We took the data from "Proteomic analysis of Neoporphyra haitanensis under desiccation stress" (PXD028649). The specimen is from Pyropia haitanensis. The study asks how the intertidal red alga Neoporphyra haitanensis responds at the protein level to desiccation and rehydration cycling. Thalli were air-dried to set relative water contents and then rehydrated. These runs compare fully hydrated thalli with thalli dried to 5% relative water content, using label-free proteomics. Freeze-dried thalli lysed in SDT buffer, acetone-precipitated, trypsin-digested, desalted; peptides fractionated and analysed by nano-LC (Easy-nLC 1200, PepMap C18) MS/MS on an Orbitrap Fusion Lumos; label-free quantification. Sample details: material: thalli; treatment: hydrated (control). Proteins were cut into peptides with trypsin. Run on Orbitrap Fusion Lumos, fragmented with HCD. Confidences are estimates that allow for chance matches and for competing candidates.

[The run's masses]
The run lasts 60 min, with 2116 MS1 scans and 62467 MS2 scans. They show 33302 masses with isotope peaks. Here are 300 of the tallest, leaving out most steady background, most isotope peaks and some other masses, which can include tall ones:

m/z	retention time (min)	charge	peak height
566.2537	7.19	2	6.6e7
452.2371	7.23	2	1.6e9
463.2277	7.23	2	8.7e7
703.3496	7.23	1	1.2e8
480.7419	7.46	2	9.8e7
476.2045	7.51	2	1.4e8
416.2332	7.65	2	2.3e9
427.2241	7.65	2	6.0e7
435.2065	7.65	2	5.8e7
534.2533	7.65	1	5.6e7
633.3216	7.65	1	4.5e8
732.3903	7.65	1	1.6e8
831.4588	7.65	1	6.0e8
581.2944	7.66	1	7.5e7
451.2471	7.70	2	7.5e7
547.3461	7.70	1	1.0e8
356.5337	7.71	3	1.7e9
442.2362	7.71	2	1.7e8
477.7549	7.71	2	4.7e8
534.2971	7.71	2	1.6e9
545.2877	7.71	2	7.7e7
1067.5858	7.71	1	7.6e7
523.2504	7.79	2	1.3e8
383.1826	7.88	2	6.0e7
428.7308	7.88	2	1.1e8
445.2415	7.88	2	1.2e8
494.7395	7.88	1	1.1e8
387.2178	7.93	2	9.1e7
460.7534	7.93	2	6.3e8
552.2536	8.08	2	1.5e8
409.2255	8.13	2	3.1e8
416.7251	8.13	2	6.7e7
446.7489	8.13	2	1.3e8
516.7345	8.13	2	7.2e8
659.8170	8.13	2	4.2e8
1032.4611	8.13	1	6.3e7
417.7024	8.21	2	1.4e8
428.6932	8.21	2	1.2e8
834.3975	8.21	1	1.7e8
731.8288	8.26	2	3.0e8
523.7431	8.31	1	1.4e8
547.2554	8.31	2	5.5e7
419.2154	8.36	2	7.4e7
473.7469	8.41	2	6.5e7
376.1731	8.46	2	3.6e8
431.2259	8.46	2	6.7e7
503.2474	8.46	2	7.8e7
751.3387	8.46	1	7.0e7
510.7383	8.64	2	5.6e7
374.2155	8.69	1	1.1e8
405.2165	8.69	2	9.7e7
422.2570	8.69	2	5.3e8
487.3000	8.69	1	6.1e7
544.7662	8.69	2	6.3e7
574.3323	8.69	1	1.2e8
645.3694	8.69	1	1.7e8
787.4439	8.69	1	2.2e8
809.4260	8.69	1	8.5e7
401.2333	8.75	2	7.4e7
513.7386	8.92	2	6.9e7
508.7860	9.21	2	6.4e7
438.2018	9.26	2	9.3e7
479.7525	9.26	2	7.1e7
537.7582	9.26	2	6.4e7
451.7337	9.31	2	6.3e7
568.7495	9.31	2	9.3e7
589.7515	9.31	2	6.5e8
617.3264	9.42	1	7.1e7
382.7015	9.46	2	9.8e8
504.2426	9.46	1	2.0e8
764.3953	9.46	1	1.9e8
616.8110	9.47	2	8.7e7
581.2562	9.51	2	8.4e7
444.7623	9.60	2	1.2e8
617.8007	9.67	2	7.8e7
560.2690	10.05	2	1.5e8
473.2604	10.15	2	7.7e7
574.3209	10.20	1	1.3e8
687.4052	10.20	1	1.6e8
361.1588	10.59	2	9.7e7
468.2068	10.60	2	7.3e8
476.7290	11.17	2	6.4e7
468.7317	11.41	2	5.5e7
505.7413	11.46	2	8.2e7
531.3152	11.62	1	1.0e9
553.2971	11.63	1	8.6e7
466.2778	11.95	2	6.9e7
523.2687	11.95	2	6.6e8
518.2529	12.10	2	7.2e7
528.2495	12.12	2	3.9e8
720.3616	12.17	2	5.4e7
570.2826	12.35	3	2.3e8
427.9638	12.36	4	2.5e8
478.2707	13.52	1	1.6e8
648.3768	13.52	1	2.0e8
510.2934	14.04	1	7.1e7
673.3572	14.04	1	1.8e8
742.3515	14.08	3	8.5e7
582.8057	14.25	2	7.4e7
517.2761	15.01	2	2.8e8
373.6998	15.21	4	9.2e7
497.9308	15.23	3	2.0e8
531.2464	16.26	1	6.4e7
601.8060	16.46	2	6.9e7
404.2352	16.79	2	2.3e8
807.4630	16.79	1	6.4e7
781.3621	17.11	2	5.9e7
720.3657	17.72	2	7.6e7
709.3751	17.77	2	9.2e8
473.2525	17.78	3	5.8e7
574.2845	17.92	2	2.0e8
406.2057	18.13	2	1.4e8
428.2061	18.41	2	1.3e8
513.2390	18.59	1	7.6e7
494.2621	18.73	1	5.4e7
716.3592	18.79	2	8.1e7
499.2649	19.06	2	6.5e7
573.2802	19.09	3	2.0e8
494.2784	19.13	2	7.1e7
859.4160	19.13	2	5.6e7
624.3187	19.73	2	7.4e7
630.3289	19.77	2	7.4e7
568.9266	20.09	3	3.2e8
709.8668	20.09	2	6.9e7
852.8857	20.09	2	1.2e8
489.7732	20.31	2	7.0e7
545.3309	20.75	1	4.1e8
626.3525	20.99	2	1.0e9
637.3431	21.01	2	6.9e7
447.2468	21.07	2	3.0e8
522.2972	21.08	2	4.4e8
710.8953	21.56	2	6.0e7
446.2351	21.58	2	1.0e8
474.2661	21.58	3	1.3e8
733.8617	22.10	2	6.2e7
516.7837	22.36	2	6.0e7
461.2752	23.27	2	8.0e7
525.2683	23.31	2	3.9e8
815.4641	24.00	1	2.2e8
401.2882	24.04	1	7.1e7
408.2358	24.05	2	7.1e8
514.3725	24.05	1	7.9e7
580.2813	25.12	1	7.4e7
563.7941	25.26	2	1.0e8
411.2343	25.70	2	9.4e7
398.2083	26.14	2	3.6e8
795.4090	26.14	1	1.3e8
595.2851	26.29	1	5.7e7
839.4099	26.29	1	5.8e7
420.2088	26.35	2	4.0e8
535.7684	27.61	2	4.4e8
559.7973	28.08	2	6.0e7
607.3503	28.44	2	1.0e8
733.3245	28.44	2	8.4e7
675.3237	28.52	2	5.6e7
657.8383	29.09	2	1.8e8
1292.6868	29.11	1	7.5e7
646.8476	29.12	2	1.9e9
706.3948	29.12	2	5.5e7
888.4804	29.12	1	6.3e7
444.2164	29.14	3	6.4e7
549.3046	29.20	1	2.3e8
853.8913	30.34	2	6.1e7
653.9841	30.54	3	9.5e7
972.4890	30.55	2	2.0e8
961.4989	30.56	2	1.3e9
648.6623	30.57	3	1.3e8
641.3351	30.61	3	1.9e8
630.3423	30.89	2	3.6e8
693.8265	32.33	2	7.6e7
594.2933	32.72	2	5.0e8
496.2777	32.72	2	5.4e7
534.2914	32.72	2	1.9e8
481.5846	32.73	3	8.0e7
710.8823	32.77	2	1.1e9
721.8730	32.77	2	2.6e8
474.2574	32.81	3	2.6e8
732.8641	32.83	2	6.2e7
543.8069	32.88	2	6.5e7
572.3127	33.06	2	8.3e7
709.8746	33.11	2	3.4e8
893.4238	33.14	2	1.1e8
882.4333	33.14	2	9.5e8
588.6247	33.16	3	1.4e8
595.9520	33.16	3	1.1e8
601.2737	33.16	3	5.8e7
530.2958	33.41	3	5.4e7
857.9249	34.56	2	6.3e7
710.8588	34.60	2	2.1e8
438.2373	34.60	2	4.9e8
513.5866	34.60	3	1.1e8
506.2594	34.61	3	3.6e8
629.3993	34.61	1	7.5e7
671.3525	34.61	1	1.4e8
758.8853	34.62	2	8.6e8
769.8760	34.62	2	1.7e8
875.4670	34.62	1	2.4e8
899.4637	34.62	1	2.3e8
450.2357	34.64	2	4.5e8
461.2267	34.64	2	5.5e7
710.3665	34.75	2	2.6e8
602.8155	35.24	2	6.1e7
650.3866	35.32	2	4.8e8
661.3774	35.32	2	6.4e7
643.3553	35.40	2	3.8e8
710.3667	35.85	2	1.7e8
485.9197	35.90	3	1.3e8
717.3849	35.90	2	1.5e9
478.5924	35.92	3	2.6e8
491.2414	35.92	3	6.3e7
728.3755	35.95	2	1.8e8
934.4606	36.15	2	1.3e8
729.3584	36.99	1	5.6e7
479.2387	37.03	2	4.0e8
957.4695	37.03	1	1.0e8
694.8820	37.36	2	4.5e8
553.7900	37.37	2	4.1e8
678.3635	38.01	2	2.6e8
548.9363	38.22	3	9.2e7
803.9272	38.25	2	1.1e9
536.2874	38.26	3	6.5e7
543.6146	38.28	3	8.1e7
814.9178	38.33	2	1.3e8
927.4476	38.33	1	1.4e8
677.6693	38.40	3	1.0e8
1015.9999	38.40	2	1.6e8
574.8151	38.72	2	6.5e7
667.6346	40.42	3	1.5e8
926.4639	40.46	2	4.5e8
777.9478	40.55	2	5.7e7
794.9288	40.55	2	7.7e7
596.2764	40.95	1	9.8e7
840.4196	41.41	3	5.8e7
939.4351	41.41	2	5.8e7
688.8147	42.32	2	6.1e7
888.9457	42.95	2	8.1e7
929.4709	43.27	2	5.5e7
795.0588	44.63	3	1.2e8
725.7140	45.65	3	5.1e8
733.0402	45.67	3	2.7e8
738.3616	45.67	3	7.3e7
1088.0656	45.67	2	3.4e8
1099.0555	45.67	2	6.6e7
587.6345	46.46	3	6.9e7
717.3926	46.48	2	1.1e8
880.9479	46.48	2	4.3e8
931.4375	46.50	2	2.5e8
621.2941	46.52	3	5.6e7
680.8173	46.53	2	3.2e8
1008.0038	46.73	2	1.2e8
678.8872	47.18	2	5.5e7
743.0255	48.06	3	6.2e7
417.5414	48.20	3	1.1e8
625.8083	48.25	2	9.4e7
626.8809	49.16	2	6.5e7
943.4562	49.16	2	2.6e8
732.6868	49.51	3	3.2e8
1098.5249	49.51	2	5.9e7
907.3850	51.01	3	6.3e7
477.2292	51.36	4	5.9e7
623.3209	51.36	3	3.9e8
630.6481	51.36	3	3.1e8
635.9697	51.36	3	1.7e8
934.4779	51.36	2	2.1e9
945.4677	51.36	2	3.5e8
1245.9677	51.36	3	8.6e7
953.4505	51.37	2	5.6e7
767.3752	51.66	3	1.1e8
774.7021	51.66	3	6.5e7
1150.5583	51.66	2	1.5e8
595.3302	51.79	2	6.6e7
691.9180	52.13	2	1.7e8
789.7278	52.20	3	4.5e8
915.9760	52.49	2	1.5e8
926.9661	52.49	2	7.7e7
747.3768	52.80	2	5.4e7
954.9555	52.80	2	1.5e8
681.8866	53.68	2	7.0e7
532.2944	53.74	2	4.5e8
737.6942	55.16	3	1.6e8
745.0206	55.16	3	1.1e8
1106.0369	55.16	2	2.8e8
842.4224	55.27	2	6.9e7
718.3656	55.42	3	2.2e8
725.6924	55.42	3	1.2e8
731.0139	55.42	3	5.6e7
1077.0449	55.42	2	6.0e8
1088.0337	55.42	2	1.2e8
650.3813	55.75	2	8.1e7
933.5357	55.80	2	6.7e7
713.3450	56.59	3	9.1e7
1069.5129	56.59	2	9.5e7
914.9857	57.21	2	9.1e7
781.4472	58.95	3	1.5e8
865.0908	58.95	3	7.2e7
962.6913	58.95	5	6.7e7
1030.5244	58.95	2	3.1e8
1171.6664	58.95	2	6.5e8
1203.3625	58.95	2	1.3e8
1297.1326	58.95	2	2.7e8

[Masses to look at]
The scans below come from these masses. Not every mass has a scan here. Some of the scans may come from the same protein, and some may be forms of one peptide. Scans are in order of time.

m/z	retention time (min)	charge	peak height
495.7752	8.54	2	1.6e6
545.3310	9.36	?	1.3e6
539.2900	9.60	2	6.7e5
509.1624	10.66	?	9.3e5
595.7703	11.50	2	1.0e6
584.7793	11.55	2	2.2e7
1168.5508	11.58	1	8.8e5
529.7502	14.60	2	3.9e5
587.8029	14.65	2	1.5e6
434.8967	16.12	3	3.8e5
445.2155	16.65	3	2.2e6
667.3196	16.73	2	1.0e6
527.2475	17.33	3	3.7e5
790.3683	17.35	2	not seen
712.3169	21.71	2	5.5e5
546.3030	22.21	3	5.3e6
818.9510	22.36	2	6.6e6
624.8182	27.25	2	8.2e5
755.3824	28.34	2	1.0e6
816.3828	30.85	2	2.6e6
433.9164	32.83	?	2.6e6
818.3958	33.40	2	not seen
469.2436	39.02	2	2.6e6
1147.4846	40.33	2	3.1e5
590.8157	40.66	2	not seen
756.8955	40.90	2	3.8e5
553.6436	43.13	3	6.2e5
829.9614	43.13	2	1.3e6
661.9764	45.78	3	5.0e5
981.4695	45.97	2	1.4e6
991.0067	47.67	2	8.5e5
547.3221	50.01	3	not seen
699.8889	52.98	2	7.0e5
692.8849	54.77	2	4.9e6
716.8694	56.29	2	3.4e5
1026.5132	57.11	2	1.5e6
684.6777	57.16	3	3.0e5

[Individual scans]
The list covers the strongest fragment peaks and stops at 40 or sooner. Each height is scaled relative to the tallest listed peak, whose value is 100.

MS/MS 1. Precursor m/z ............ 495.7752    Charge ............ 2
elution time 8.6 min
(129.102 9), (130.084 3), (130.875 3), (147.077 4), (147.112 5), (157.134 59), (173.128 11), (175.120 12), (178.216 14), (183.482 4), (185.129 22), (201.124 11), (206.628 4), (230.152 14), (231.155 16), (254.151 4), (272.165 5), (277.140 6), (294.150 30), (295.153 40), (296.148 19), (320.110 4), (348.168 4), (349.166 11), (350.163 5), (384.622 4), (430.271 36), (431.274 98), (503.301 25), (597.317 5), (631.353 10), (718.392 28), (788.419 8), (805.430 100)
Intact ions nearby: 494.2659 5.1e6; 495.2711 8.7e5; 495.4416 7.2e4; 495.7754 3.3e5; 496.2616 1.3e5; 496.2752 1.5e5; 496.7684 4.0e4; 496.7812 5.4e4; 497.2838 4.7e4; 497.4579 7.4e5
Peak assignments: 157.134 [a2]; 175.120 [y1]; 185.129 [b2]; 201.124 [internal LS]; 254.151 [b3-H2O]; 272.165 [b3]; 503.301 [y4]; 631.353 [y5]; 718.392 [y6]; 805.430 [y7]
Sequences that fit:
* ALSSQTQVR selected as M+1 [99%]
Protein: Heat shock protein 70-5 (HSP70-5, V9VI70, Pyropia haitanensis)

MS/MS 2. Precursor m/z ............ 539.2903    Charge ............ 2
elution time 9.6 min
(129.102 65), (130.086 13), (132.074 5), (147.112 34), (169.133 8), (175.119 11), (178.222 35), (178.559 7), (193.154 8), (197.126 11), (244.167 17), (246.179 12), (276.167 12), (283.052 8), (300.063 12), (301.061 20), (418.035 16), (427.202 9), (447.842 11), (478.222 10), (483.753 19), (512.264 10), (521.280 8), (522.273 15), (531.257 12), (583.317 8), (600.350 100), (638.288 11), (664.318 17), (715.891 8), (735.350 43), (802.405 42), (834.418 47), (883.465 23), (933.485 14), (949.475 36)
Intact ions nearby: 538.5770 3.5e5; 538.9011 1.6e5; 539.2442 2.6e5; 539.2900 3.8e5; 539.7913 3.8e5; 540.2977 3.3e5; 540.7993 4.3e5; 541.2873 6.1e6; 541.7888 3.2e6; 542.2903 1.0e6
Peak assignments: 175.119 [y1]; 276.167 [b2]; 478.222 [b4]; 583.317 [y5-NH3]; 600.350 [y5]; 802.405 [y7]; 949.475 [y8]
Sequences that fit:
* KFSDPTVQR [98%]
Protein: Heat shock protein 70-5 (HSP70-5, V9VI70, Pyropia haitanensis)

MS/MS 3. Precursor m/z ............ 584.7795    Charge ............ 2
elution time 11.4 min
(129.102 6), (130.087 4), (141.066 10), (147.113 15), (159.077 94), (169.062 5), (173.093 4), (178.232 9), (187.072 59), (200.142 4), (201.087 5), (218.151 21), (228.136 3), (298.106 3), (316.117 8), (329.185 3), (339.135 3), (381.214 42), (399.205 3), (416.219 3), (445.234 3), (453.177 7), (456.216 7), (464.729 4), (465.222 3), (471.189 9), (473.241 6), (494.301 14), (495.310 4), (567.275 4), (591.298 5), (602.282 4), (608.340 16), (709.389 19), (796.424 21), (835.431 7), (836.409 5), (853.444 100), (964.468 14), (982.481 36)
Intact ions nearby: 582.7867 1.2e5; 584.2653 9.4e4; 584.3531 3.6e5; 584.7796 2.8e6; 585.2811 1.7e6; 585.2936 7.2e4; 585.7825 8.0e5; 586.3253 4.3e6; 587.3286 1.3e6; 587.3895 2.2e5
Peak assignments: 129.102 [y1-H2O]; 130.087 [y1-NH3]; 147.113 [y1]; 159.077 [a2]; 169.062 [b2-H2O]; 173.093 [internal AE-CO]; 187.072 [b2]; 201.087 [internal AE]; 218.151 [y2]; 228.136 [internal NI]; 298.106 [b3-H2O]; 316.117 [b3]; 329.185 [internal TNI]; 381.214 [y3]; 494.301 [y4]; 608.340 [y5]; 709.389 [y6]; 796.424 [y7]; 835.431 [y8-H2O]; 836.409 [y8-NH3]; 853.444 [y8]; 964.468 [y9-H2O]; 982.481 [y9]
Sequences that fit:
* DAEGSTNIYAK [99%]
Protein: Uncharacterized protein (I4F81_000078, A0ACC3BHV4, Pyropia yezoensis)

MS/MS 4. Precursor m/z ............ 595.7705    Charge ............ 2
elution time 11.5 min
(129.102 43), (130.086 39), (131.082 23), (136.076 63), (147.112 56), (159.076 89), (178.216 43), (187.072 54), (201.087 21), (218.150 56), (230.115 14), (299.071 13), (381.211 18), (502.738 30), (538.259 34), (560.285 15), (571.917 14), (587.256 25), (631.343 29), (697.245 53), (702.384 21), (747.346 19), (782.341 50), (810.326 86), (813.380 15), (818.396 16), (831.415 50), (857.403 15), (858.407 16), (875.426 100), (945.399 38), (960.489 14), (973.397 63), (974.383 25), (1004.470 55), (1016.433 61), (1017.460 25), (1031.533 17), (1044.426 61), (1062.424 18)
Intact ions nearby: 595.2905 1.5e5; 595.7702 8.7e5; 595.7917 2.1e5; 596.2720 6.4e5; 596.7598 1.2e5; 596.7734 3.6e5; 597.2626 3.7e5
Peak assignments: none
Sequences that fit: no confident match

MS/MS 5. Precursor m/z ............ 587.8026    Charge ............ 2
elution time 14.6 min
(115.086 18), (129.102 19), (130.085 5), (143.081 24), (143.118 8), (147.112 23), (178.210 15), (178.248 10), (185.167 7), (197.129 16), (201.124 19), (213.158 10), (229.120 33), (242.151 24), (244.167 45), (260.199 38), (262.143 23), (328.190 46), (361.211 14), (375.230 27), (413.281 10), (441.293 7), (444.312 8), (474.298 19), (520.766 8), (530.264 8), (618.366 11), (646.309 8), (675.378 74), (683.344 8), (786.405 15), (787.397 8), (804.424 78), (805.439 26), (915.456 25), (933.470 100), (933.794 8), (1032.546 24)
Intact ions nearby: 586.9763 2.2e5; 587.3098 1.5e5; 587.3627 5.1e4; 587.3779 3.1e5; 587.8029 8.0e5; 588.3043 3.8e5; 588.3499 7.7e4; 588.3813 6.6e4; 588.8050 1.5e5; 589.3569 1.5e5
Peak assignments: 115.086 [a2]; 129.102 [y1-H2O]; 130.085 [y1-NH3]; 143.081 [b2]; 147.112 [y1]; 201.124 [internal SL]; 229.120 [internal VE]; 242.151 [b3]; 262.143 [y2]; 328.190 [internal LVD]; 361.211 [y3]; 474.298 [y4]; 675.378 [y7]; 786.405 [y8-H2O]; 787.397 [y8-NH3]; 804.424 [y8]; 915.456 [y9-H2O]; 933.470 [y9]; 1032.546 [y10]
Sequences that fit:
* AAVEEGGSLVDK [99%]
Protein: Heat shock protein 70-5 (HSP70-5, V9VI70, Pyropia haitanensis)

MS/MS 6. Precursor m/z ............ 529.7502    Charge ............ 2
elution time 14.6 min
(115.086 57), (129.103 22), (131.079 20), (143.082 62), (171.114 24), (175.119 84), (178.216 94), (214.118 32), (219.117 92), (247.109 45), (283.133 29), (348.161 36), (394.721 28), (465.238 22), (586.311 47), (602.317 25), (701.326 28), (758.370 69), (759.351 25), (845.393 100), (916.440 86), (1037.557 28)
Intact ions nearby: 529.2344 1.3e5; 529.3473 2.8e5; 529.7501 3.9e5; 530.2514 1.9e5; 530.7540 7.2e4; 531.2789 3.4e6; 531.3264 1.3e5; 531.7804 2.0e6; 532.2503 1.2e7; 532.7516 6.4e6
Peak assignments: 115.086 [a2]; 143.082 [b2]; 175.119 [y1]; 214.118 [b3]; 701.326 [y5]
Sequences that fit:
* AAASGDFYTR [90%]
Protein: Uncharacterized protein (I4F81_002106, A0ACC3BP45, Pyropia yezoensis)

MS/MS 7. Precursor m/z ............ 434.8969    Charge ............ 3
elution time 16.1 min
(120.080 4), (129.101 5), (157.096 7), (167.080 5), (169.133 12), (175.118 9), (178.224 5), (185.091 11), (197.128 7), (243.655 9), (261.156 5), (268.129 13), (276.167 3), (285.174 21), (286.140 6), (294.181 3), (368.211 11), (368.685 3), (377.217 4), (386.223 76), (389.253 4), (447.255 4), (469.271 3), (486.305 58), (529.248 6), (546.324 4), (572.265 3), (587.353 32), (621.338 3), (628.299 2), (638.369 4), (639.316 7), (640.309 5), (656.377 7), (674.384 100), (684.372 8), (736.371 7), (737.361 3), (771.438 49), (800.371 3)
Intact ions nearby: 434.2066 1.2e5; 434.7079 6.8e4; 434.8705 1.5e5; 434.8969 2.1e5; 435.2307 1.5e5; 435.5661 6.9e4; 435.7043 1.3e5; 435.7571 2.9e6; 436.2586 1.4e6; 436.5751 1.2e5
Peak assignments: 129.101 [y1-H2O]; 261.156 [y2]; 447.255 [y4]; 529.248 [b5]; 546.324 [y5]
Sequences that fit:
* DGKPMVEVSVNK [65%]
* something else [35%]
Protein: Heat shock protein 70-5 (HSP70-5, V9VI70, Pyropia haitanensis), if the peptide is right

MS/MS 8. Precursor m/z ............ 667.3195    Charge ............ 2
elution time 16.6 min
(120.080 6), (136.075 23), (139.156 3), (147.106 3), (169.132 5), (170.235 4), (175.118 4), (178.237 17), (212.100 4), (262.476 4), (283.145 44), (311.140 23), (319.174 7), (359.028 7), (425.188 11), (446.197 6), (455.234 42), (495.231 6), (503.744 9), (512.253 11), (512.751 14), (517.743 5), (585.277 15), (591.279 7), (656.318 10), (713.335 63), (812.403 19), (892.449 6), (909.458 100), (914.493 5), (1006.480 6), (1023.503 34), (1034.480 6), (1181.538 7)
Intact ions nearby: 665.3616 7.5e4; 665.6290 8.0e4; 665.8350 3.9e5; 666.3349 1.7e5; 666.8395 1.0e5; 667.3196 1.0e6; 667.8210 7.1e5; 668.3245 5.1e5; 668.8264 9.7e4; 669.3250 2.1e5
Peak assignments: 120.080 [immonium F]; 136.075 [immonium Y]; 175.118 [y1]; 283.145 [a2]; 311.140 [b2]; 319.174 [y3]; 425.188 [b3]; 455.234 [y9²⁺]; 503.744 [y10-NH3²⁺]; 512.253 [y10²⁺]; 512.751 [y10²⁺ 13C]; 585.277 [y5]; 656.318 [y6]; 713.335 [y7]; 812.403 [y8]; 909.458 [y9]; 1006.480 [y10-NH3]; 1023.503 [y10]
Sequences that fit:
* YFNPVGAHESGR [99%]
Protein: Uncharacterized protein (I4F81_002140, A0ACC3BNJ6, Pyropia yezoensis)

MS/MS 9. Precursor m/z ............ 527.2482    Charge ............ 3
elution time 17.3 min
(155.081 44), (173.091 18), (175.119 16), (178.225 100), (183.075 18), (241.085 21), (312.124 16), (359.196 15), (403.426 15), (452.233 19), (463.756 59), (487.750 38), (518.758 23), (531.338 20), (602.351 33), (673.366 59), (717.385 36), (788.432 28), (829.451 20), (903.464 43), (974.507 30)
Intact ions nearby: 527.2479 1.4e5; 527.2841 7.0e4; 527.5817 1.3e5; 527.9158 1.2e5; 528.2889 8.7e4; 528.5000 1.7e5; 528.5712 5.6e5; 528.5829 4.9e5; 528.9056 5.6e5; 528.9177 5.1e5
Peak assignments: 173.091 [a2]; 175.119 [y1]; 183.075 [b2-H2O]; 312.124 [b3-H2O]; 359.196 [y6²⁺]; 452.233 [y8²⁺]; 487.750 [y9²⁺]; 602.351 [y5]; 717.385 [y6]; 788.432 [y7]; 903.464 [y8]; 974.507 [y9]
Sequences that fit:
* EAEEFADADAEVKR [90%]
Protein: Heat shock protein 70-5 (HSP70-5, V9VI70, Pyropia haitanensis)

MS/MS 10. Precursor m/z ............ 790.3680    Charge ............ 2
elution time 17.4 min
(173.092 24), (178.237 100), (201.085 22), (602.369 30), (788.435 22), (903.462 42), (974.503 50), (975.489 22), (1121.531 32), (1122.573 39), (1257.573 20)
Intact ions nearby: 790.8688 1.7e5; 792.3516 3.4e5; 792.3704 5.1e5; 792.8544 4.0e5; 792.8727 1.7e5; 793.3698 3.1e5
The same neutral mass as scan 9, at another charge and at about the same time. The peaks in common include that scan's y7, y8 and y9.
Peak assignments: 173.092 [a2]; 602.369 [y5]; 788.435 [y7]; 903.462 [y8]; 974.503 [y9]
Sequences that fit:
* EAEEFADADAEVKR [90%]
Protein: Heat shock protein 70-5 (HSP70-5, V9VI70, Pyropia haitanensis)

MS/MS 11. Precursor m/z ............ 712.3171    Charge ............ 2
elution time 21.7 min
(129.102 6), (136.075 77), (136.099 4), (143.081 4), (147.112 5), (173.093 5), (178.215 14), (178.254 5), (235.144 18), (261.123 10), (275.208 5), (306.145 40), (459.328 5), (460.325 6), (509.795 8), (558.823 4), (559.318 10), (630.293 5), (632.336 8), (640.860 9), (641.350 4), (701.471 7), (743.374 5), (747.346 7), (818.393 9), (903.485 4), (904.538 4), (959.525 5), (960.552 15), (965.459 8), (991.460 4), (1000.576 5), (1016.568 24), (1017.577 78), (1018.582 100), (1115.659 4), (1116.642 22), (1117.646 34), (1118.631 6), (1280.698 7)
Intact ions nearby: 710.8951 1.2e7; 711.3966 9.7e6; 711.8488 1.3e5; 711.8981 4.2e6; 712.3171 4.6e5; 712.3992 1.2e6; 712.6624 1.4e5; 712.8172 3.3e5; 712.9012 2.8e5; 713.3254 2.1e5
Compared with scan 10, this peptide measures about 156.10 Da lighter. Moved by the same mass: scan 10's y7 to 632.336 (y6 here), y8 to 747.346 (y7 here), y9 to 818.393 (y8 here).
Peak assignments: 129.102 [y1-H2O]; 147.112 [y1]; 173.093 [a2]; 632.336 [y6]; 747.346 [y7]; 818.393 [y8]; 965.459 [y9]
Sequences that fit:
* EAEEFADADAEVK [85%]
* something else [15%]
Protein: Heat shock protein 70-5 (HSP70-5, V9VI70, Pyropia haitanensis)

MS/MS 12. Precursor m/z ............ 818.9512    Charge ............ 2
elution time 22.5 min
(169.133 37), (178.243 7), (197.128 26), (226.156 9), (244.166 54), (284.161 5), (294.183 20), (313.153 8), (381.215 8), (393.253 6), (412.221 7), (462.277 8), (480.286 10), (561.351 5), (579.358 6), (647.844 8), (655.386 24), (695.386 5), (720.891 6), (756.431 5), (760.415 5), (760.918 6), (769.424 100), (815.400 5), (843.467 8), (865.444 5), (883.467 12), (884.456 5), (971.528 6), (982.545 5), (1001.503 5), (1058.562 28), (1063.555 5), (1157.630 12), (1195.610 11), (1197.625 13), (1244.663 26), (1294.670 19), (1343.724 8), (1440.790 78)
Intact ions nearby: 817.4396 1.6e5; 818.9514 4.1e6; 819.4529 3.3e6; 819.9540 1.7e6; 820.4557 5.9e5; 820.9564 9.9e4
Peak assignments: 169.133 [a2]; 197.128 [b2]; 226.156 [y2-H2O]; 244.166 [y2]; 284.161 [internal PVS]; 294.183 [b3]; 313.153 [internal PTN]; 381.215 [internal PPVS]; 393.253 [b4]; 412.221 [internal PTNV]; 462.277 [b5-H2O]; 480.286 [b5]; 561.351 [b6-H2O]; 579.358 [b6]; 655.386 [y6]; 720.891 [y14²⁺]; 756.431 [y7]; 760.415 [y15-H2O²⁺]; 760.918 [y15-NH3²⁺]; 769.424 [y15²⁺]; 843.467 [y8]; 971.528 [y9]; 982.545 [b10]; 1058.562 [y10]; 1157.630 [y11]; 1244.663 [y12]; 1294.670 [b13]; 1343.724 [y13]; 1440.790 [y14]
Sequences that fit:
* VPPVSVSQSTPTNVPK [99%]
Protein: Uncharacterized protein (I4F81_000078, A0ACC3BHV4, Pyropia yezoensis)

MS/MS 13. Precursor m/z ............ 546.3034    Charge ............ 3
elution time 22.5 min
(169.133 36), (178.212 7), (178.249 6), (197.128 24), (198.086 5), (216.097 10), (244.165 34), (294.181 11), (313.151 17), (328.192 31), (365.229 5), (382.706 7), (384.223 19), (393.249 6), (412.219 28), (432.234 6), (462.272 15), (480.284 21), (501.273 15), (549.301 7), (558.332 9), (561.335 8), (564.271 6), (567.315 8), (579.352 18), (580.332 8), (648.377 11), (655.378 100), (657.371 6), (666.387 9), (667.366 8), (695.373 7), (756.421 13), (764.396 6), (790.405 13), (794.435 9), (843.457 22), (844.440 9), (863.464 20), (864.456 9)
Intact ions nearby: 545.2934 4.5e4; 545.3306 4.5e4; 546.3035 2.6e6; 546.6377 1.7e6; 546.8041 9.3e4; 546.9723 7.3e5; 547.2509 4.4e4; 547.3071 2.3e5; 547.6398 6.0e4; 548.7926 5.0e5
The same neutral mass as scan 12, in a different charge state and at about the same time. The peaks in common include scan 12's b3, b4, b5, b6, y2, y6, y7 and y8.
Peak assignments: 169.133 [a2]; 197.128 [b2]; 198.086 [internal SQ-H2O]; 216.097 [internal SQ]; 244.165 [y2]; 294.181 [b3]; 313.151 [internal PTN]; 328.192 [y6²⁺]; 393.249 [b4]; 412.219 [internal PTNV]; 462.272 [b5-H2O]; 480.284 [b5]; 558.332 [y5]; 561.335 [b6-H2O]; 567.315 [internal PPVSVS]; 579.352 [b6]; 648.377 [b7-H2O]; 655.378 [y6]; 666.387 [b7]; 756.421 [y7]; 794.435 [b8]; 843.457 [y8]; 863.464 [b9-H2O]; 864.456 [b9-NH3]
Sequences that fit:
* VPPVSVSQSTPTNVPK [98%]
Protein: Uncharacterized protein (I4F81_000078, A0ACC3BHV4, Pyropia yezoensis)

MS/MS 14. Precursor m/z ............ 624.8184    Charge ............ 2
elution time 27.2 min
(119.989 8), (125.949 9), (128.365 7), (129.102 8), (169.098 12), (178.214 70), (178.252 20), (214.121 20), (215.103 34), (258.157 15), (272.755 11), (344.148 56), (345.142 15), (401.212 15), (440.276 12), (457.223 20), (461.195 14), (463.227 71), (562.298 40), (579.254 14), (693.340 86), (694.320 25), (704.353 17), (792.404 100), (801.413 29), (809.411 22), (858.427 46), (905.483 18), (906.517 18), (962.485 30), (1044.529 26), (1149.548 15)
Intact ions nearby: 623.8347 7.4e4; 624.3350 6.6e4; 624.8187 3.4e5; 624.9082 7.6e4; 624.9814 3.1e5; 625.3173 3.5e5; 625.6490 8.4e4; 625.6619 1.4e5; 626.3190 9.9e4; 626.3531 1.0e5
Peak assignments: 214.121 [internal VGG]; 215.103 [b2]; 344.148 [b3]; 457.223 [b4]; 463.227 [y5]; 562.298 [y6]; 693.340 [y7]; 792.404 [y8]; 905.483 [y9]; 1149.548 [y11]
Sequences that fit:
* VDEIVMVGGSSR [99%]
Protein: Heat shock protein 70-5 (HSP70-5, V9VI70, Pyropia haitanensis)

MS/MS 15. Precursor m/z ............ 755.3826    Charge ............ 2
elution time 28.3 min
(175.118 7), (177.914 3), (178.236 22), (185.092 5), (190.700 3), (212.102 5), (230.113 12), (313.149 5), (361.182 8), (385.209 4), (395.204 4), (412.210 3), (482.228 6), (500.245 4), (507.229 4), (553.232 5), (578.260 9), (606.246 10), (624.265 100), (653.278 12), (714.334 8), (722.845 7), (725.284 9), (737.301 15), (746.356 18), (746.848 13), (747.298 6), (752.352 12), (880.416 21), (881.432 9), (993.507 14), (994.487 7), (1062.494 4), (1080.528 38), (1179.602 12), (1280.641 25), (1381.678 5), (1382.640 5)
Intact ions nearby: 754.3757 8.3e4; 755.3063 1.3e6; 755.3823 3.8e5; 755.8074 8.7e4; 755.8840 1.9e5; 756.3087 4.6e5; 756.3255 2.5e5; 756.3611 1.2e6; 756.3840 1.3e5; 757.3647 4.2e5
Peak assignments: 175.118 [y1]; 212.102 [b2-H2O]; 230.113 [b2]; 313.149 [b3-H2O]; 361.182 [y3]; 653.278 [y5]; 752.352 [y6]; 880.416 [y7]; 993.507 [y8]; 1080.528 [y9]; 1179.602 [y10]; 1280.641 [y11]; 1381.678 [y12]
Sequences that fit:
* QTTVSIQVYEGER [99%]
Protein: Heat shock protein 70-5 (HSP70-5, V9VI70, Pyropia haitanensis)

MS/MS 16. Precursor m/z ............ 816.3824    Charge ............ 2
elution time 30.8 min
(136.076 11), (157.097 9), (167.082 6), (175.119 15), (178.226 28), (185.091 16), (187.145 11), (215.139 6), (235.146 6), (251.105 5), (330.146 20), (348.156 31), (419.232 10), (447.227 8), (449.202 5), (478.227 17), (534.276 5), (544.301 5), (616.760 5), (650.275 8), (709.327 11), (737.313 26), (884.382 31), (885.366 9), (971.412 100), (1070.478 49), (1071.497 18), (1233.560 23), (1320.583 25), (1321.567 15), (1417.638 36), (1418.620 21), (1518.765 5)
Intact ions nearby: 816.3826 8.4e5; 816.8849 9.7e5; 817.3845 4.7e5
Peak assignments: 136.076 [immonium Y]; 157.097 [internal PS-CO]; 167.082 [internal PS-H2O]; 175.119 [y1]; 185.091 [internal PS]; 187.145 [a2]; 215.139 [b2]; 251.105 [internal SY]; 330.146 [internal PSY-H2O]; 348.156 [internal PSY]; 447.227 [internal PSYV]; 478.227 [y4]; 650.275 [y6]; 709.327 [y13²⁺]; 737.313 [y7]; 884.382 [y8]; 971.412 [y9]; 1070.478 [y10]; 1233.560 [y11]; 1320.583 [y12]; 1417.638 [y13]
Sequences that fit:
* ITPSYVSFSGDSTDR [99%]
Protein: Heat shock protein 70-5 (HSP70-5, V9VI70, Pyropia haitanensis)

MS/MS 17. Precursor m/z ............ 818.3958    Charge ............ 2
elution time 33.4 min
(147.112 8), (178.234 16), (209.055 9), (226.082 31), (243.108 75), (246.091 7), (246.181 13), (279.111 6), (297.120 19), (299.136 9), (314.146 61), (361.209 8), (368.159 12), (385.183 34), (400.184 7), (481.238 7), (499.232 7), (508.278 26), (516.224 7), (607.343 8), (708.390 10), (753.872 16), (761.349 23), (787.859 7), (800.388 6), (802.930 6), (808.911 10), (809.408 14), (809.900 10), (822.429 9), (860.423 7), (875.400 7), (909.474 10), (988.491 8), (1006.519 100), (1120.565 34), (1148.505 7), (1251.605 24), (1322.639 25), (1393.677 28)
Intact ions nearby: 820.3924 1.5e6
Peak assignments: 147.112 [y1]; 226.082 [b2-NH3]; 243.108 [b2]; 246.091 [internal MN]; 246.181 [y2]; 297.120 [b3-NH3]; 299.136 [internal NPS]; 314.146 [b3]; 361.209 [y3]; 368.159 [b4-NH3]; 385.183 [b4]; 400.184 [internal PSNT]; 508.278 [y4]; 516.224 [b5]; 607.343 [y5]; 708.390 [y6]; 822.429 [y7]; 909.474 [y8]; 1006.519 [y9]; 1120.565 [y10]; 1251.605 [y11]; 1322.639 [y12]; 1393.677 [y13]
Sequences that fit:
* NQAAMNPSNTVFDVK [99%]
Protein: a variant or close relative of Heat shock protein 70-5 (HSP70-5, V9VI70, Pyropia haitanensis)

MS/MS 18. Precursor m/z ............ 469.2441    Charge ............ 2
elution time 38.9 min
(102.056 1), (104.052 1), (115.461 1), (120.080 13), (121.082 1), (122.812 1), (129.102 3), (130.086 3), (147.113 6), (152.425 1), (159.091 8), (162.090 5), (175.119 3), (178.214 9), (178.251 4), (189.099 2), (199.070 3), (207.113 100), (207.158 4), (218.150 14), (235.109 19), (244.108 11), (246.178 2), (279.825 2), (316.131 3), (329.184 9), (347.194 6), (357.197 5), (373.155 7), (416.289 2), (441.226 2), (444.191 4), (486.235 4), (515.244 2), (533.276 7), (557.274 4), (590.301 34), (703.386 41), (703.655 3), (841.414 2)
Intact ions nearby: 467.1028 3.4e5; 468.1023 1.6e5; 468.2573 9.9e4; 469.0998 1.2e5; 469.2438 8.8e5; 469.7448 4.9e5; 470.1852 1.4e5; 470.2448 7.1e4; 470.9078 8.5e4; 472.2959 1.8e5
Peak assignments: 102.056 [immonium E]; 120.080 [immonium F]; 129.102 [y1-H2O]; 130.086 [y1-NH3]; 147.113 [y1]; 159.091 [immonium W]; 207.113 [a2]; 218.150 [y2]; 235.109 [b2]; 244.108 [internal GW]; 316.131 [internal WE]; 329.184 [y3-H2O]; 347.194 [y3]; 373.155 [internal GWE]; 444.191 [internal GWEA]; 486.235 [internal LGWE]; 533.276 [y4]; 590.301 [y5]; 703.386 [y6]
Sequences that fit:
* SFLGWEAK [99%]
Protein: Uncharacterized protein (I4F81_002140, A0ACC3BNJ6, Pyropia yezoensis)

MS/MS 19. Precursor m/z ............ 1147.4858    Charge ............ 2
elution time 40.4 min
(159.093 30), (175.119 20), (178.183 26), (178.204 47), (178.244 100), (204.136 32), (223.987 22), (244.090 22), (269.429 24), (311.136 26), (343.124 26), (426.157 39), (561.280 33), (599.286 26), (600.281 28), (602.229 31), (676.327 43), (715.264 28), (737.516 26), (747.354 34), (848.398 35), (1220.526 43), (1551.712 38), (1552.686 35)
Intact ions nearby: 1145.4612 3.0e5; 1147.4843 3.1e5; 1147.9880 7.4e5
Peak assignments: 159.093 [immonium W]; 204.136 [y2]; 311.136 [b3-H2O]; 426.157 [b4-H2O]; 561.280 [y5]; 676.327 [y6]; 747.354 [y7]; 848.398 [y8]; 1220.526 [y12]
Sequences that fit:
* EAQDWLDESGEDATADDLEGK [90%]
Protein: Heat shock protein 70-5 (HSP70-5, V9VI70, Pyropia haitanensis)

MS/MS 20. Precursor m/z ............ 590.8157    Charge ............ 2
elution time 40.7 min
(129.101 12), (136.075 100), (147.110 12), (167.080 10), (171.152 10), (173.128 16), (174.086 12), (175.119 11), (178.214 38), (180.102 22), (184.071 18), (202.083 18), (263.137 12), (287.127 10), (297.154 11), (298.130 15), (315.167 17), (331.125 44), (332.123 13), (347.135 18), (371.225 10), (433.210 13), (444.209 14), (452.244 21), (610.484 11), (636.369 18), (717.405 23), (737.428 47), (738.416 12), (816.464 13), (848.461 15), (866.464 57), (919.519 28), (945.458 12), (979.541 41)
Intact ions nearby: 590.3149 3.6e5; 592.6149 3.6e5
Peak assignments: 129.101 [y1-H2O]; 147.110 [y1]; 174.086 [a2]; 184.071 [b2-H2O]; 202.083 [b2]; 297.154 [b3-H2O]; 315.167 [b3]; 444.209 [b4]; 452.244 [y4]; 636.369 [y6]; 737.428 [y7]; 848.461 [y8-H2O]; 866.464 [y8]; 945.458 [b9-H2O]; 979.541 [y9]
Sequences that fit:
* NSLETAIFSAK [99%]
Protein: Heat shock protein 70-5 (HSP70-5, V9VI70, Pyropia haitanensis)

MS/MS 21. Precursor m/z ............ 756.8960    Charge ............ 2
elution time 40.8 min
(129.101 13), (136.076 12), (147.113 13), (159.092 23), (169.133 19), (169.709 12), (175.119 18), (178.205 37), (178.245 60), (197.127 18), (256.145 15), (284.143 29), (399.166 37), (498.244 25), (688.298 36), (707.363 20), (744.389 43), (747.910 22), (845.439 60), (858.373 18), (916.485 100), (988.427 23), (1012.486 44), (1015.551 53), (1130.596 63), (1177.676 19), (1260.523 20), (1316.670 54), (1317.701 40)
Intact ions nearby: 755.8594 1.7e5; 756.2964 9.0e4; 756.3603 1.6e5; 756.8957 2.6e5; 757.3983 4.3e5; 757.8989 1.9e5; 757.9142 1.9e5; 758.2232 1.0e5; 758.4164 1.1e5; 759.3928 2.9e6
Peak assignments: 159.092 [immonium W]; 169.133 [a2]; 175.119 [y1]; 197.127 [b2]; 399.166 [internal PWD]; 498.244 [b4]; 707.363 [y13²⁺]; 744.389 [y7]; 845.439 [y8]; 916.485 [y9]; 1015.551 [y10]; 1130.596 [y11]; 1316.670 [y12]
Sequences that fit:
* VPWDVATGEQALAR [99%]
Protein: Uncharacterized protein (I4F81_007475, A0ACC3C4R2, Pyropia yezoensis)

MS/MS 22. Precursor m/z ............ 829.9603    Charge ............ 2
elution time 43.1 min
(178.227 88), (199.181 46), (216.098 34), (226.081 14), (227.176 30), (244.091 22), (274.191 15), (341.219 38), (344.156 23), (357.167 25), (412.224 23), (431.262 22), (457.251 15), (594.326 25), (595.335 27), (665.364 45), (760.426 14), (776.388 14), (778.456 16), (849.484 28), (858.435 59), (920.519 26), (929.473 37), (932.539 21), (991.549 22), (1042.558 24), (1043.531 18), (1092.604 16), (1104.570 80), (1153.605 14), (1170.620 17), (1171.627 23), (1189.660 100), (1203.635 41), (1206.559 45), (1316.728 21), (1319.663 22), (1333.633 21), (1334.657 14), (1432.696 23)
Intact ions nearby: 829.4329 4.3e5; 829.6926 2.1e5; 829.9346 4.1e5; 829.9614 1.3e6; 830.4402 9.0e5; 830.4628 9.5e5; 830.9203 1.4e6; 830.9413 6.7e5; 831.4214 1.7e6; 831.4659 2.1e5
Peak assignments: 199.181 [a2]; 227.176 [b2]; 341.219 [b3]; 431.262 [y4]; 594.326 [y5]; 595.335 [y12²⁺]; 665.364 [y6]; 778.456 [y7]; 849.484 [y8]; 920.519 [y9]; 991.549 [y10]; 1092.604 [y11]; 1189.660 [y12]
Sequences that fit:
* IINEPTAAAIAYGLNK [99%]
Protein: Heat shock protein 70-5 (HSP70-5, V9VI70, Pyropia haitanensis)

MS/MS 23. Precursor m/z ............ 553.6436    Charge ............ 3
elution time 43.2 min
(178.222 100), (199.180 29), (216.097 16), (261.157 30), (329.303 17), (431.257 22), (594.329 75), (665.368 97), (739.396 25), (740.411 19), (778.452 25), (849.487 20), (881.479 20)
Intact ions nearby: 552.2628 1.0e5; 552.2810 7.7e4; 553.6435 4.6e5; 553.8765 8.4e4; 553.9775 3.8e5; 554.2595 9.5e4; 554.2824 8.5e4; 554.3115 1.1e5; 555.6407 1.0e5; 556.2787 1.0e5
The same neutral mass as scan 22, in a different charge state and at about the same time. The peaks in common include that scan's y4, y5, y6, y7 and y8.
Peak assignments: 199.180 [a2]; 261.157 [y2]; 431.257 [y4]; 594.329 [y5]; 665.368 [y6]; 739.396 [b7]; 778.452 [y7]; 849.487 [y8]; 881.479 [b9]
Sequences that fit:
* IINEPTAAAIAYGLNK [90%]
Protein: Heat shock protein 70-5 (HSP70-5, V9VI70, Pyropia haitanensis)

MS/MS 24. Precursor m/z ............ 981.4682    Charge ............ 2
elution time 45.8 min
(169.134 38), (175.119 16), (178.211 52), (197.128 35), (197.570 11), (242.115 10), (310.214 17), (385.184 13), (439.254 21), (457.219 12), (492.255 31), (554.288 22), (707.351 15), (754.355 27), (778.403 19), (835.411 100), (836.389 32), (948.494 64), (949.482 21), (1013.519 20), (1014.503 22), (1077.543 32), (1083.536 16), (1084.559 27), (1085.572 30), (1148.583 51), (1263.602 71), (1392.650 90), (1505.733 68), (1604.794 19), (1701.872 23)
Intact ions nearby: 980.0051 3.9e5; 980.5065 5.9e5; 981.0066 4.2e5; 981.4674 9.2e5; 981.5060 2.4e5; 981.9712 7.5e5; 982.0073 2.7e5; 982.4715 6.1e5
Peak assignments: 175.119 [y1]; 310.214 [internal PVL]; 457.219 [b4]; 492.255 [y4]; 554.288 [internal PVLED]; 707.351 [y6]; 778.403 [y7]; 835.411 [y8]; 948.494 [y9]; 1077.543 [y10]; 1148.583 [y11]; 1263.602 [y12]; 1392.650 [y13]; 1505.733 [y14]; 1604.794 [y15]; 1701.872 [y16]
Sequences that fit:
* EMPVLEDAEIGATNPYGR [99%]
Protein: Uncharacterized protein (I4F81_002140, A0ACC3BNJ6, Pyropia yezoensis)

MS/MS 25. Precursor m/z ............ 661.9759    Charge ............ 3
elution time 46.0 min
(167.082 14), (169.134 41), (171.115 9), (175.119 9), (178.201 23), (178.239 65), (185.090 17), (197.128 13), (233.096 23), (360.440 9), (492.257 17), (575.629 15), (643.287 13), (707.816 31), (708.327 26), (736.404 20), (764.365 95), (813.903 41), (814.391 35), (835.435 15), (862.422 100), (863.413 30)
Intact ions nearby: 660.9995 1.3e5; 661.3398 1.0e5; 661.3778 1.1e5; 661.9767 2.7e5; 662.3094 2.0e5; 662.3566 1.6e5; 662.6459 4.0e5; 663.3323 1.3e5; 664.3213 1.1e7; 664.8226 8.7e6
Peak assignments: 169.134 [internal PV-CO]; 171.115 [internal IG]; 175.119 [y1]; 197.128 [internal PV]; 233.096 [a2]; 492.257 [y4]; 643.287 [y12²⁺]; 707.816 [y13²⁺]; 764.365 [y14²⁺]; 813.903 [y15²⁺]; 862.422 [y16²⁺]
Sequences that fit:
* EMPVLEDAEIGATNPYGR + a sodium ion in place of a proton (+21.982 Da) (site open) [40%]
* something else [60%]
Protein: Uncharacterized protein (I4F81_002140, A0ACC3BNJ6, Pyropia yezoensis), if the peptide is right

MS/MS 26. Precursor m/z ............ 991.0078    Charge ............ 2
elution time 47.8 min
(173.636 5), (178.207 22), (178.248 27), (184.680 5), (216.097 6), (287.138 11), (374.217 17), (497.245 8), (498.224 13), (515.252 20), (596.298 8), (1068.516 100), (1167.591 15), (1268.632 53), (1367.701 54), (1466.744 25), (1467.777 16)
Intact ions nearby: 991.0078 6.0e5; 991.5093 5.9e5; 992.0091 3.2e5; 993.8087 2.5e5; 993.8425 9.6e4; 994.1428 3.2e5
Peak assignments: 216.097 [internal TN]; 287.138 [internal TNA]; 374.217 [y3]; 497.245 [b5-H2O]; 498.224 [b5-NH3]; 515.252 [b5]; 596.298 [b6-H2O]; 1068.516 [y9]; 1167.591 [y10]; 1268.632 [y11]; 1367.701 [y12]
Sequences that fit:
* EVTNAVVTVPAYFTDAQR [90%]
Protein: Heat shock protein 70-5 (HSP70-5, V9VI70, Pyropia haitanensis)

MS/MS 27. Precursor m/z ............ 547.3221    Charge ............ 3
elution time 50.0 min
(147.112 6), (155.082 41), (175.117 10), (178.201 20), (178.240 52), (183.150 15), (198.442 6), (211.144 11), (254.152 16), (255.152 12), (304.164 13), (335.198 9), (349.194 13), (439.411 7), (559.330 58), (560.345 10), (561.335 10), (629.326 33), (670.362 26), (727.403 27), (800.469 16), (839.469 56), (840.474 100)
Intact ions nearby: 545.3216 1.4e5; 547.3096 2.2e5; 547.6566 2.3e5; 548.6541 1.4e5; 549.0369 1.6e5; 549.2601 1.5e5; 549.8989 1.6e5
Peak assignments: 147.112 [y1]; 183.150 [internal PI-CO]; 211.144 [internal PI]; 349.194 [y3]; 559.330 [y5]; 670.362 [y6-NH3]; 727.403 [b6]; 800.469 [y7]; 840.474 [b7]
Sequences that fit:
* LKDLQEIIQPIMAK [90%]
Protein: Heat shock protein 70-5 (HSP70-5, V9VI70, Pyropia haitanensis)

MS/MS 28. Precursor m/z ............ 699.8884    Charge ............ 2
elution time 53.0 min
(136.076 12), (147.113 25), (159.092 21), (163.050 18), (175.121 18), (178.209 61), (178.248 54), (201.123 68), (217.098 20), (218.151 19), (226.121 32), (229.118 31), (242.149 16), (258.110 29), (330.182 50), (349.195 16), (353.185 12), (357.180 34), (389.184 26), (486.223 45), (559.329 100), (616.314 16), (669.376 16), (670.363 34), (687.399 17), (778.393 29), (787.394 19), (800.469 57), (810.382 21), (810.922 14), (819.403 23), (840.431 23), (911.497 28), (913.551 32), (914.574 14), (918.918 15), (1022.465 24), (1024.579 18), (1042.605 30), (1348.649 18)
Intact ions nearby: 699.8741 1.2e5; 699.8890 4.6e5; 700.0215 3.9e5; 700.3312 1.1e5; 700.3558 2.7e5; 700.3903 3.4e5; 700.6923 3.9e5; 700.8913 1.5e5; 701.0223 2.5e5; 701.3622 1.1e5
Relative to scan 27, the neutral mass is about 241.18 Da lighter. Shared peaks include scan 27's y1, y3, y5 and y7. Moved by the same mass: scan 27's b6 to 486.223 (b4 here).
Peak assignments: 147.113 [y1]; 201.123 [a2]; 218.151 [y2]; 226.121 [internal QP]; 229.118 [b2]; 242.149 [internal LQ]; 258.110 [internal QE]; 349.195 [y3]; 357.180 [b3]; 486.223 [b4]; 559.329 [y5]; 670.363 [y6-NH3]; 687.399 [y6]; 800.469 [y7]; 840.431 [b7]; 913.551 [y8]; 1024.579 [y9-H2O]; 1042.605 [y9]
Sequences that fit:
* DLQEIIQPIMAK [99%]
Protein: Heat shock protein 70-5 (HSP70-5, V9VI70, Pyropia haitanensis)

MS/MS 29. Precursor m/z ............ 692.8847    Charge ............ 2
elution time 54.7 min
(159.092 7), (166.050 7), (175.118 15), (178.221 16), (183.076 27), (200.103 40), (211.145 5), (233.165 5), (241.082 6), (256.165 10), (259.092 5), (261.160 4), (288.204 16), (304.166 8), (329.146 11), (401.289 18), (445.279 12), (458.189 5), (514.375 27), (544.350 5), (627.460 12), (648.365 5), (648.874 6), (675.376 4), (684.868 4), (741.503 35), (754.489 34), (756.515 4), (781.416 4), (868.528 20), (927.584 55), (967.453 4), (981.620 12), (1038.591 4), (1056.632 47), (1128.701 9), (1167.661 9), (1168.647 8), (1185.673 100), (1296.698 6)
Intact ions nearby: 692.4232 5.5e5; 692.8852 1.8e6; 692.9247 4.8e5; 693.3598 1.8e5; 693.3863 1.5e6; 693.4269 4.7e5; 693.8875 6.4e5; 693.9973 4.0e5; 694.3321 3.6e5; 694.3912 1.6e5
Peak assignments: 159.092 [immonium W]; 175.118 [y1]; 183.076 [b2-NH3]; 200.103 [b2]; 241.082 [internal EE-H2O]; 259.092 [internal EE]; 288.204 [y2]; 329.146 [b3]; 401.289 [y3]; 458.189 [b4]; 514.375 [y4]; 627.460 [y5]; 648.365 [y10-H2O²⁺]; 741.503 [y6]; 927.584 [y7]; 967.453 [b8-NH3]; 1056.632 [y8]; 1167.661 [y9-H2O]; 1168.647 [y9-NH3]; 1185.673 [y9]; 1296.698 [y10-NH3]
Sequences that fit:
* AQEEWNILILR [99%]
Protein: Uncharacterized protein (I4F81_002140, A0ACC3BNJ6, Pyropia yezoensis)
Looks chimeric with: VGVFLNPLVGQLK (2+, m/z 692.42): 256.165 [b3]; 445.279 [y4]; 544.350 [y5]; 754.489 [y7]; 868.528 [y8]; 981.620 [y9]

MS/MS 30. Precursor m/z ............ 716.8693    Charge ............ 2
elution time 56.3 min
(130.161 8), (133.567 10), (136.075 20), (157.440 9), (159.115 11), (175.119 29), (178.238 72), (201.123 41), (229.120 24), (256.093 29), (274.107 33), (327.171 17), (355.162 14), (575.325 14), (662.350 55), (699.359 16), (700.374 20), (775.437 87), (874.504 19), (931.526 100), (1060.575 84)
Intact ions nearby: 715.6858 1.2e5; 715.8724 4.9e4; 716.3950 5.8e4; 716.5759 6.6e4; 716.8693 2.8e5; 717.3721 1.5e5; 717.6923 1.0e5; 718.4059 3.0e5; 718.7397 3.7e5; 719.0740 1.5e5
Peak assignments: 175.119 [y1]; 201.123 [internal TV]; 229.120 [internal VE]; 256.093 [b3-H2O]; 274.107 [b3]; 355.162 [b4-H2O]; 575.325 [y5]; 662.350 [y6]; 775.437 [y7]; 874.504 [y8]; 931.526 [y9]; 1060.575 [y10]
Sequences that fit:
* GDTVEGVLSELTGR [99%]
Protein: Uncharacterized protein (I4F81_002106, A0ACC3BP45, Pyropia yezoensis)

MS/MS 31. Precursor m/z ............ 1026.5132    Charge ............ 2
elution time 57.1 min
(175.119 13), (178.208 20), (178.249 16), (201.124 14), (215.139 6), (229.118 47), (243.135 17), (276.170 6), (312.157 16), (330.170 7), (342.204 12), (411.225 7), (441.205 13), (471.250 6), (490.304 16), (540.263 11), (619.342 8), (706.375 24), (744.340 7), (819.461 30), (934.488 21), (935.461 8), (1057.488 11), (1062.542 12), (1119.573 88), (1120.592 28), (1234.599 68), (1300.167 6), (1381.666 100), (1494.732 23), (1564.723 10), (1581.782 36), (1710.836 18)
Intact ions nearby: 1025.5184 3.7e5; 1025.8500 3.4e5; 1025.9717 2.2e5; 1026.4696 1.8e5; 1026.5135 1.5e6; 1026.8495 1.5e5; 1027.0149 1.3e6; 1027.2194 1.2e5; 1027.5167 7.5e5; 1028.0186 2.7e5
Peak assignments: 175.119 [y1]; 201.124 [a2]; 215.139 [internal TL]; 229.118 [b2]; 243.135 [internal EI]; 276.170 [y2]; 312.157 [internal IES-H2O]; 330.170 [internal IES]; 342.204 [b3]; 471.250 [b4]; 490.304 [y4]; 540.263 [b5-H2O]; 619.342 [y5]; 706.375 [y6]; 819.461 [y7]; 934.488 [y8]; 1062.542 [y9]; 1119.573 [y10]; 1234.599 [y11]; 1381.666 [y12]; 1494.732 [y13]; 1581.782 [y14]; 1710.836 [y15]
Sequences that fit:
* VEIESLFDGQDLSETLTR [99%]
Protein: Heat shock protein 70-5 (HSP70-5, V9VI70, Pyropia haitanensis)

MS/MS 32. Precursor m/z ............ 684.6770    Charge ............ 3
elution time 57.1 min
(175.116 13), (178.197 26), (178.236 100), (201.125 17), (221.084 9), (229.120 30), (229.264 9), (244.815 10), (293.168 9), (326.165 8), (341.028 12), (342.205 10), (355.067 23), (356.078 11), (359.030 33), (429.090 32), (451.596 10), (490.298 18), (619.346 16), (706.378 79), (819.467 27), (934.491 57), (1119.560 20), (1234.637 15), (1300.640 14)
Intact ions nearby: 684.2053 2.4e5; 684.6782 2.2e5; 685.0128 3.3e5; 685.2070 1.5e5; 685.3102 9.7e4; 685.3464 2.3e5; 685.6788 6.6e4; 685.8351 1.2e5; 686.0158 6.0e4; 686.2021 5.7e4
The same neutral mass as scan 31, in a different charge state and at about the same time. The peaks in common include scan 31's b2, b3, y4, y5, y6, y7, y8 and y10.
Peak assignments: 201.125 [a2]; 229.120 [b2]; 342.205 [b3]; 490.298 [y4]; 619.346 [y5]; 706.378 [y6]; 819.467 [y7]; 934.491 [y8]; 1119.560 [y10]
Sequences that fit:
* VEIESLFDGQDLSETLTR [99%]
Protein: Heat shock protein 70-5 (HSP70-5, V9VI70, Pyropia haitanensis)

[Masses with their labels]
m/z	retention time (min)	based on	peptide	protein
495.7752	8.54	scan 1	ALSSQTQVR selected as M+1	HSP70-5
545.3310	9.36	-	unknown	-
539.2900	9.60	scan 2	KFSDPTVQR	HSP70-5
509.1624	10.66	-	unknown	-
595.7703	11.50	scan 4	unknown	-
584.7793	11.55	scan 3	DAEGSTNIYAK	Uncharacterized protein (A0ACC3BHV4)
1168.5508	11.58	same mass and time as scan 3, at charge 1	DAEGSTNIYAK	Uncharacterized protein (A0ACC3BHV4)
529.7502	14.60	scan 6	AAASGDFYTR	Uncharacterized protein (A0ACC3BP45)
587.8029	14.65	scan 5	AAVEEGGSLVDK	HSP70-5
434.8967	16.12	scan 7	DGKPMVEVSVNK (uncertain)	HSP70-5, if the peptide is right
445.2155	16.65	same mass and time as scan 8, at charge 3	YFNPVGAHESGR	Uncharacterized protein (A0ACC3BNJ6)
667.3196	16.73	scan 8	YFNPVGAHESGR	Uncharacterized protein (A0ACC3BNJ6)
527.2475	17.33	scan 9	EAEEFADADAEVKR	HSP70-5
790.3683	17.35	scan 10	EAEEFADADAEVKR	HSP70-5
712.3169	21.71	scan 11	EAEEFADADAEVK	HSP70-5
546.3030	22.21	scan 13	VPPVSVSQSTPTNVPK	Uncharacterized protein (A0ACC3BHV4)
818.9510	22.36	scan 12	VPPVSVSQSTPTNVPK	Uncharacterized protein (A0ACC3BHV4)
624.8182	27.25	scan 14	VDEIVMVGGSSR	HSP70-5
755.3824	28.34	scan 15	QTTVSIQVYEGER	HSP70-5
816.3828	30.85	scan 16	ITPSYVSFSGDSTDR	HSP70-5
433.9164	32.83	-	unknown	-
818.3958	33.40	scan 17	NQAAMNPSNTVFDVK	a variant or close relative of HSP70-5
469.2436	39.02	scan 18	SFLGWEAK	Uncharacterized protein (A0ACC3BNJ6)
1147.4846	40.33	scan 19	EAQDWLDESGEDATADDLEGK	HSP70-5
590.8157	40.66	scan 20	NSLETAIFSAK	HSP70-5
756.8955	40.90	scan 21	VPWDVATGEQALAR	Uncharacterized protein (A0ACC3C4R2)
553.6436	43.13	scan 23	IINEPTAAAIAYGLNK	HSP70-5
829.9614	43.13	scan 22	IINEPTAAAIAYGLNK	HSP70-5
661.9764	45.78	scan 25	EMPVLEDAEIGATNPYGR and a sodium ion in place of a proton (+21.982 Da), position not fixed by the fragments (only a guess)	Uncharacterized protein (A0ACC3BNJ6), if the peptide is right
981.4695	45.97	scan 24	EMPVLEDAEIGATNPYGR	Uncharacterized protein (A0ACC3BNJ6)
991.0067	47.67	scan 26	EVTNAVVTVPAYFTDAQR	HSP70-5
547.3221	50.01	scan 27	LKDLQEIIQPIMAK	HSP70-5
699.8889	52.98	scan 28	DLQEIIQPIMAK	HSP70-5
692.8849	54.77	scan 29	AQEEWNILILR	Uncharacterized protein (A0ACC3BNJ6)
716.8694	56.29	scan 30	GDTVEGVLSELTGR	Uncharacterized protein (A0ACC3BP45)
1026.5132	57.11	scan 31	VEIESLFDGQDLSETLTR	HSP70-5
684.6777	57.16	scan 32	VEIESLFDGQDLSETLTR	HSP70-5

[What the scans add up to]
- Scans 1, 2, 5, 9, 10, 11, 14, 15, 16, 17, 19, 20, 22, 23, 26, 27, 28, 31 and 32: 16 peptides of Heat shock protein 70-5 (HSP70-5, V9VI70, Pyropia haitanensis) or of its close relatives. Scan 7 may belong here too.
- Scans 3, 12 and 13: 2 peptides of Uncharacterized protein (I4F81_000078, A0ACC3BHV4, Pyropia yezoensis). These scans cover residues 75-101 of its 186 residues.
- Scans 6 and 30: 2 peptides of Uncharacterized protein (I4F81_002106, A0ACC3BP45, Pyropia yezoensis). These scans cover residues 130-143 and 240-249 of its 398 residues.
- Scans 8, 18, 24 and 29: 4 peptides of Uncharacterized protein (I4F81_002140, A0ACC3BNJ6, Pyropia yezoensis). These scans cover residues 140-157, 172-194 and 315-322 of its 346 residues. Scan 25 may belong here too.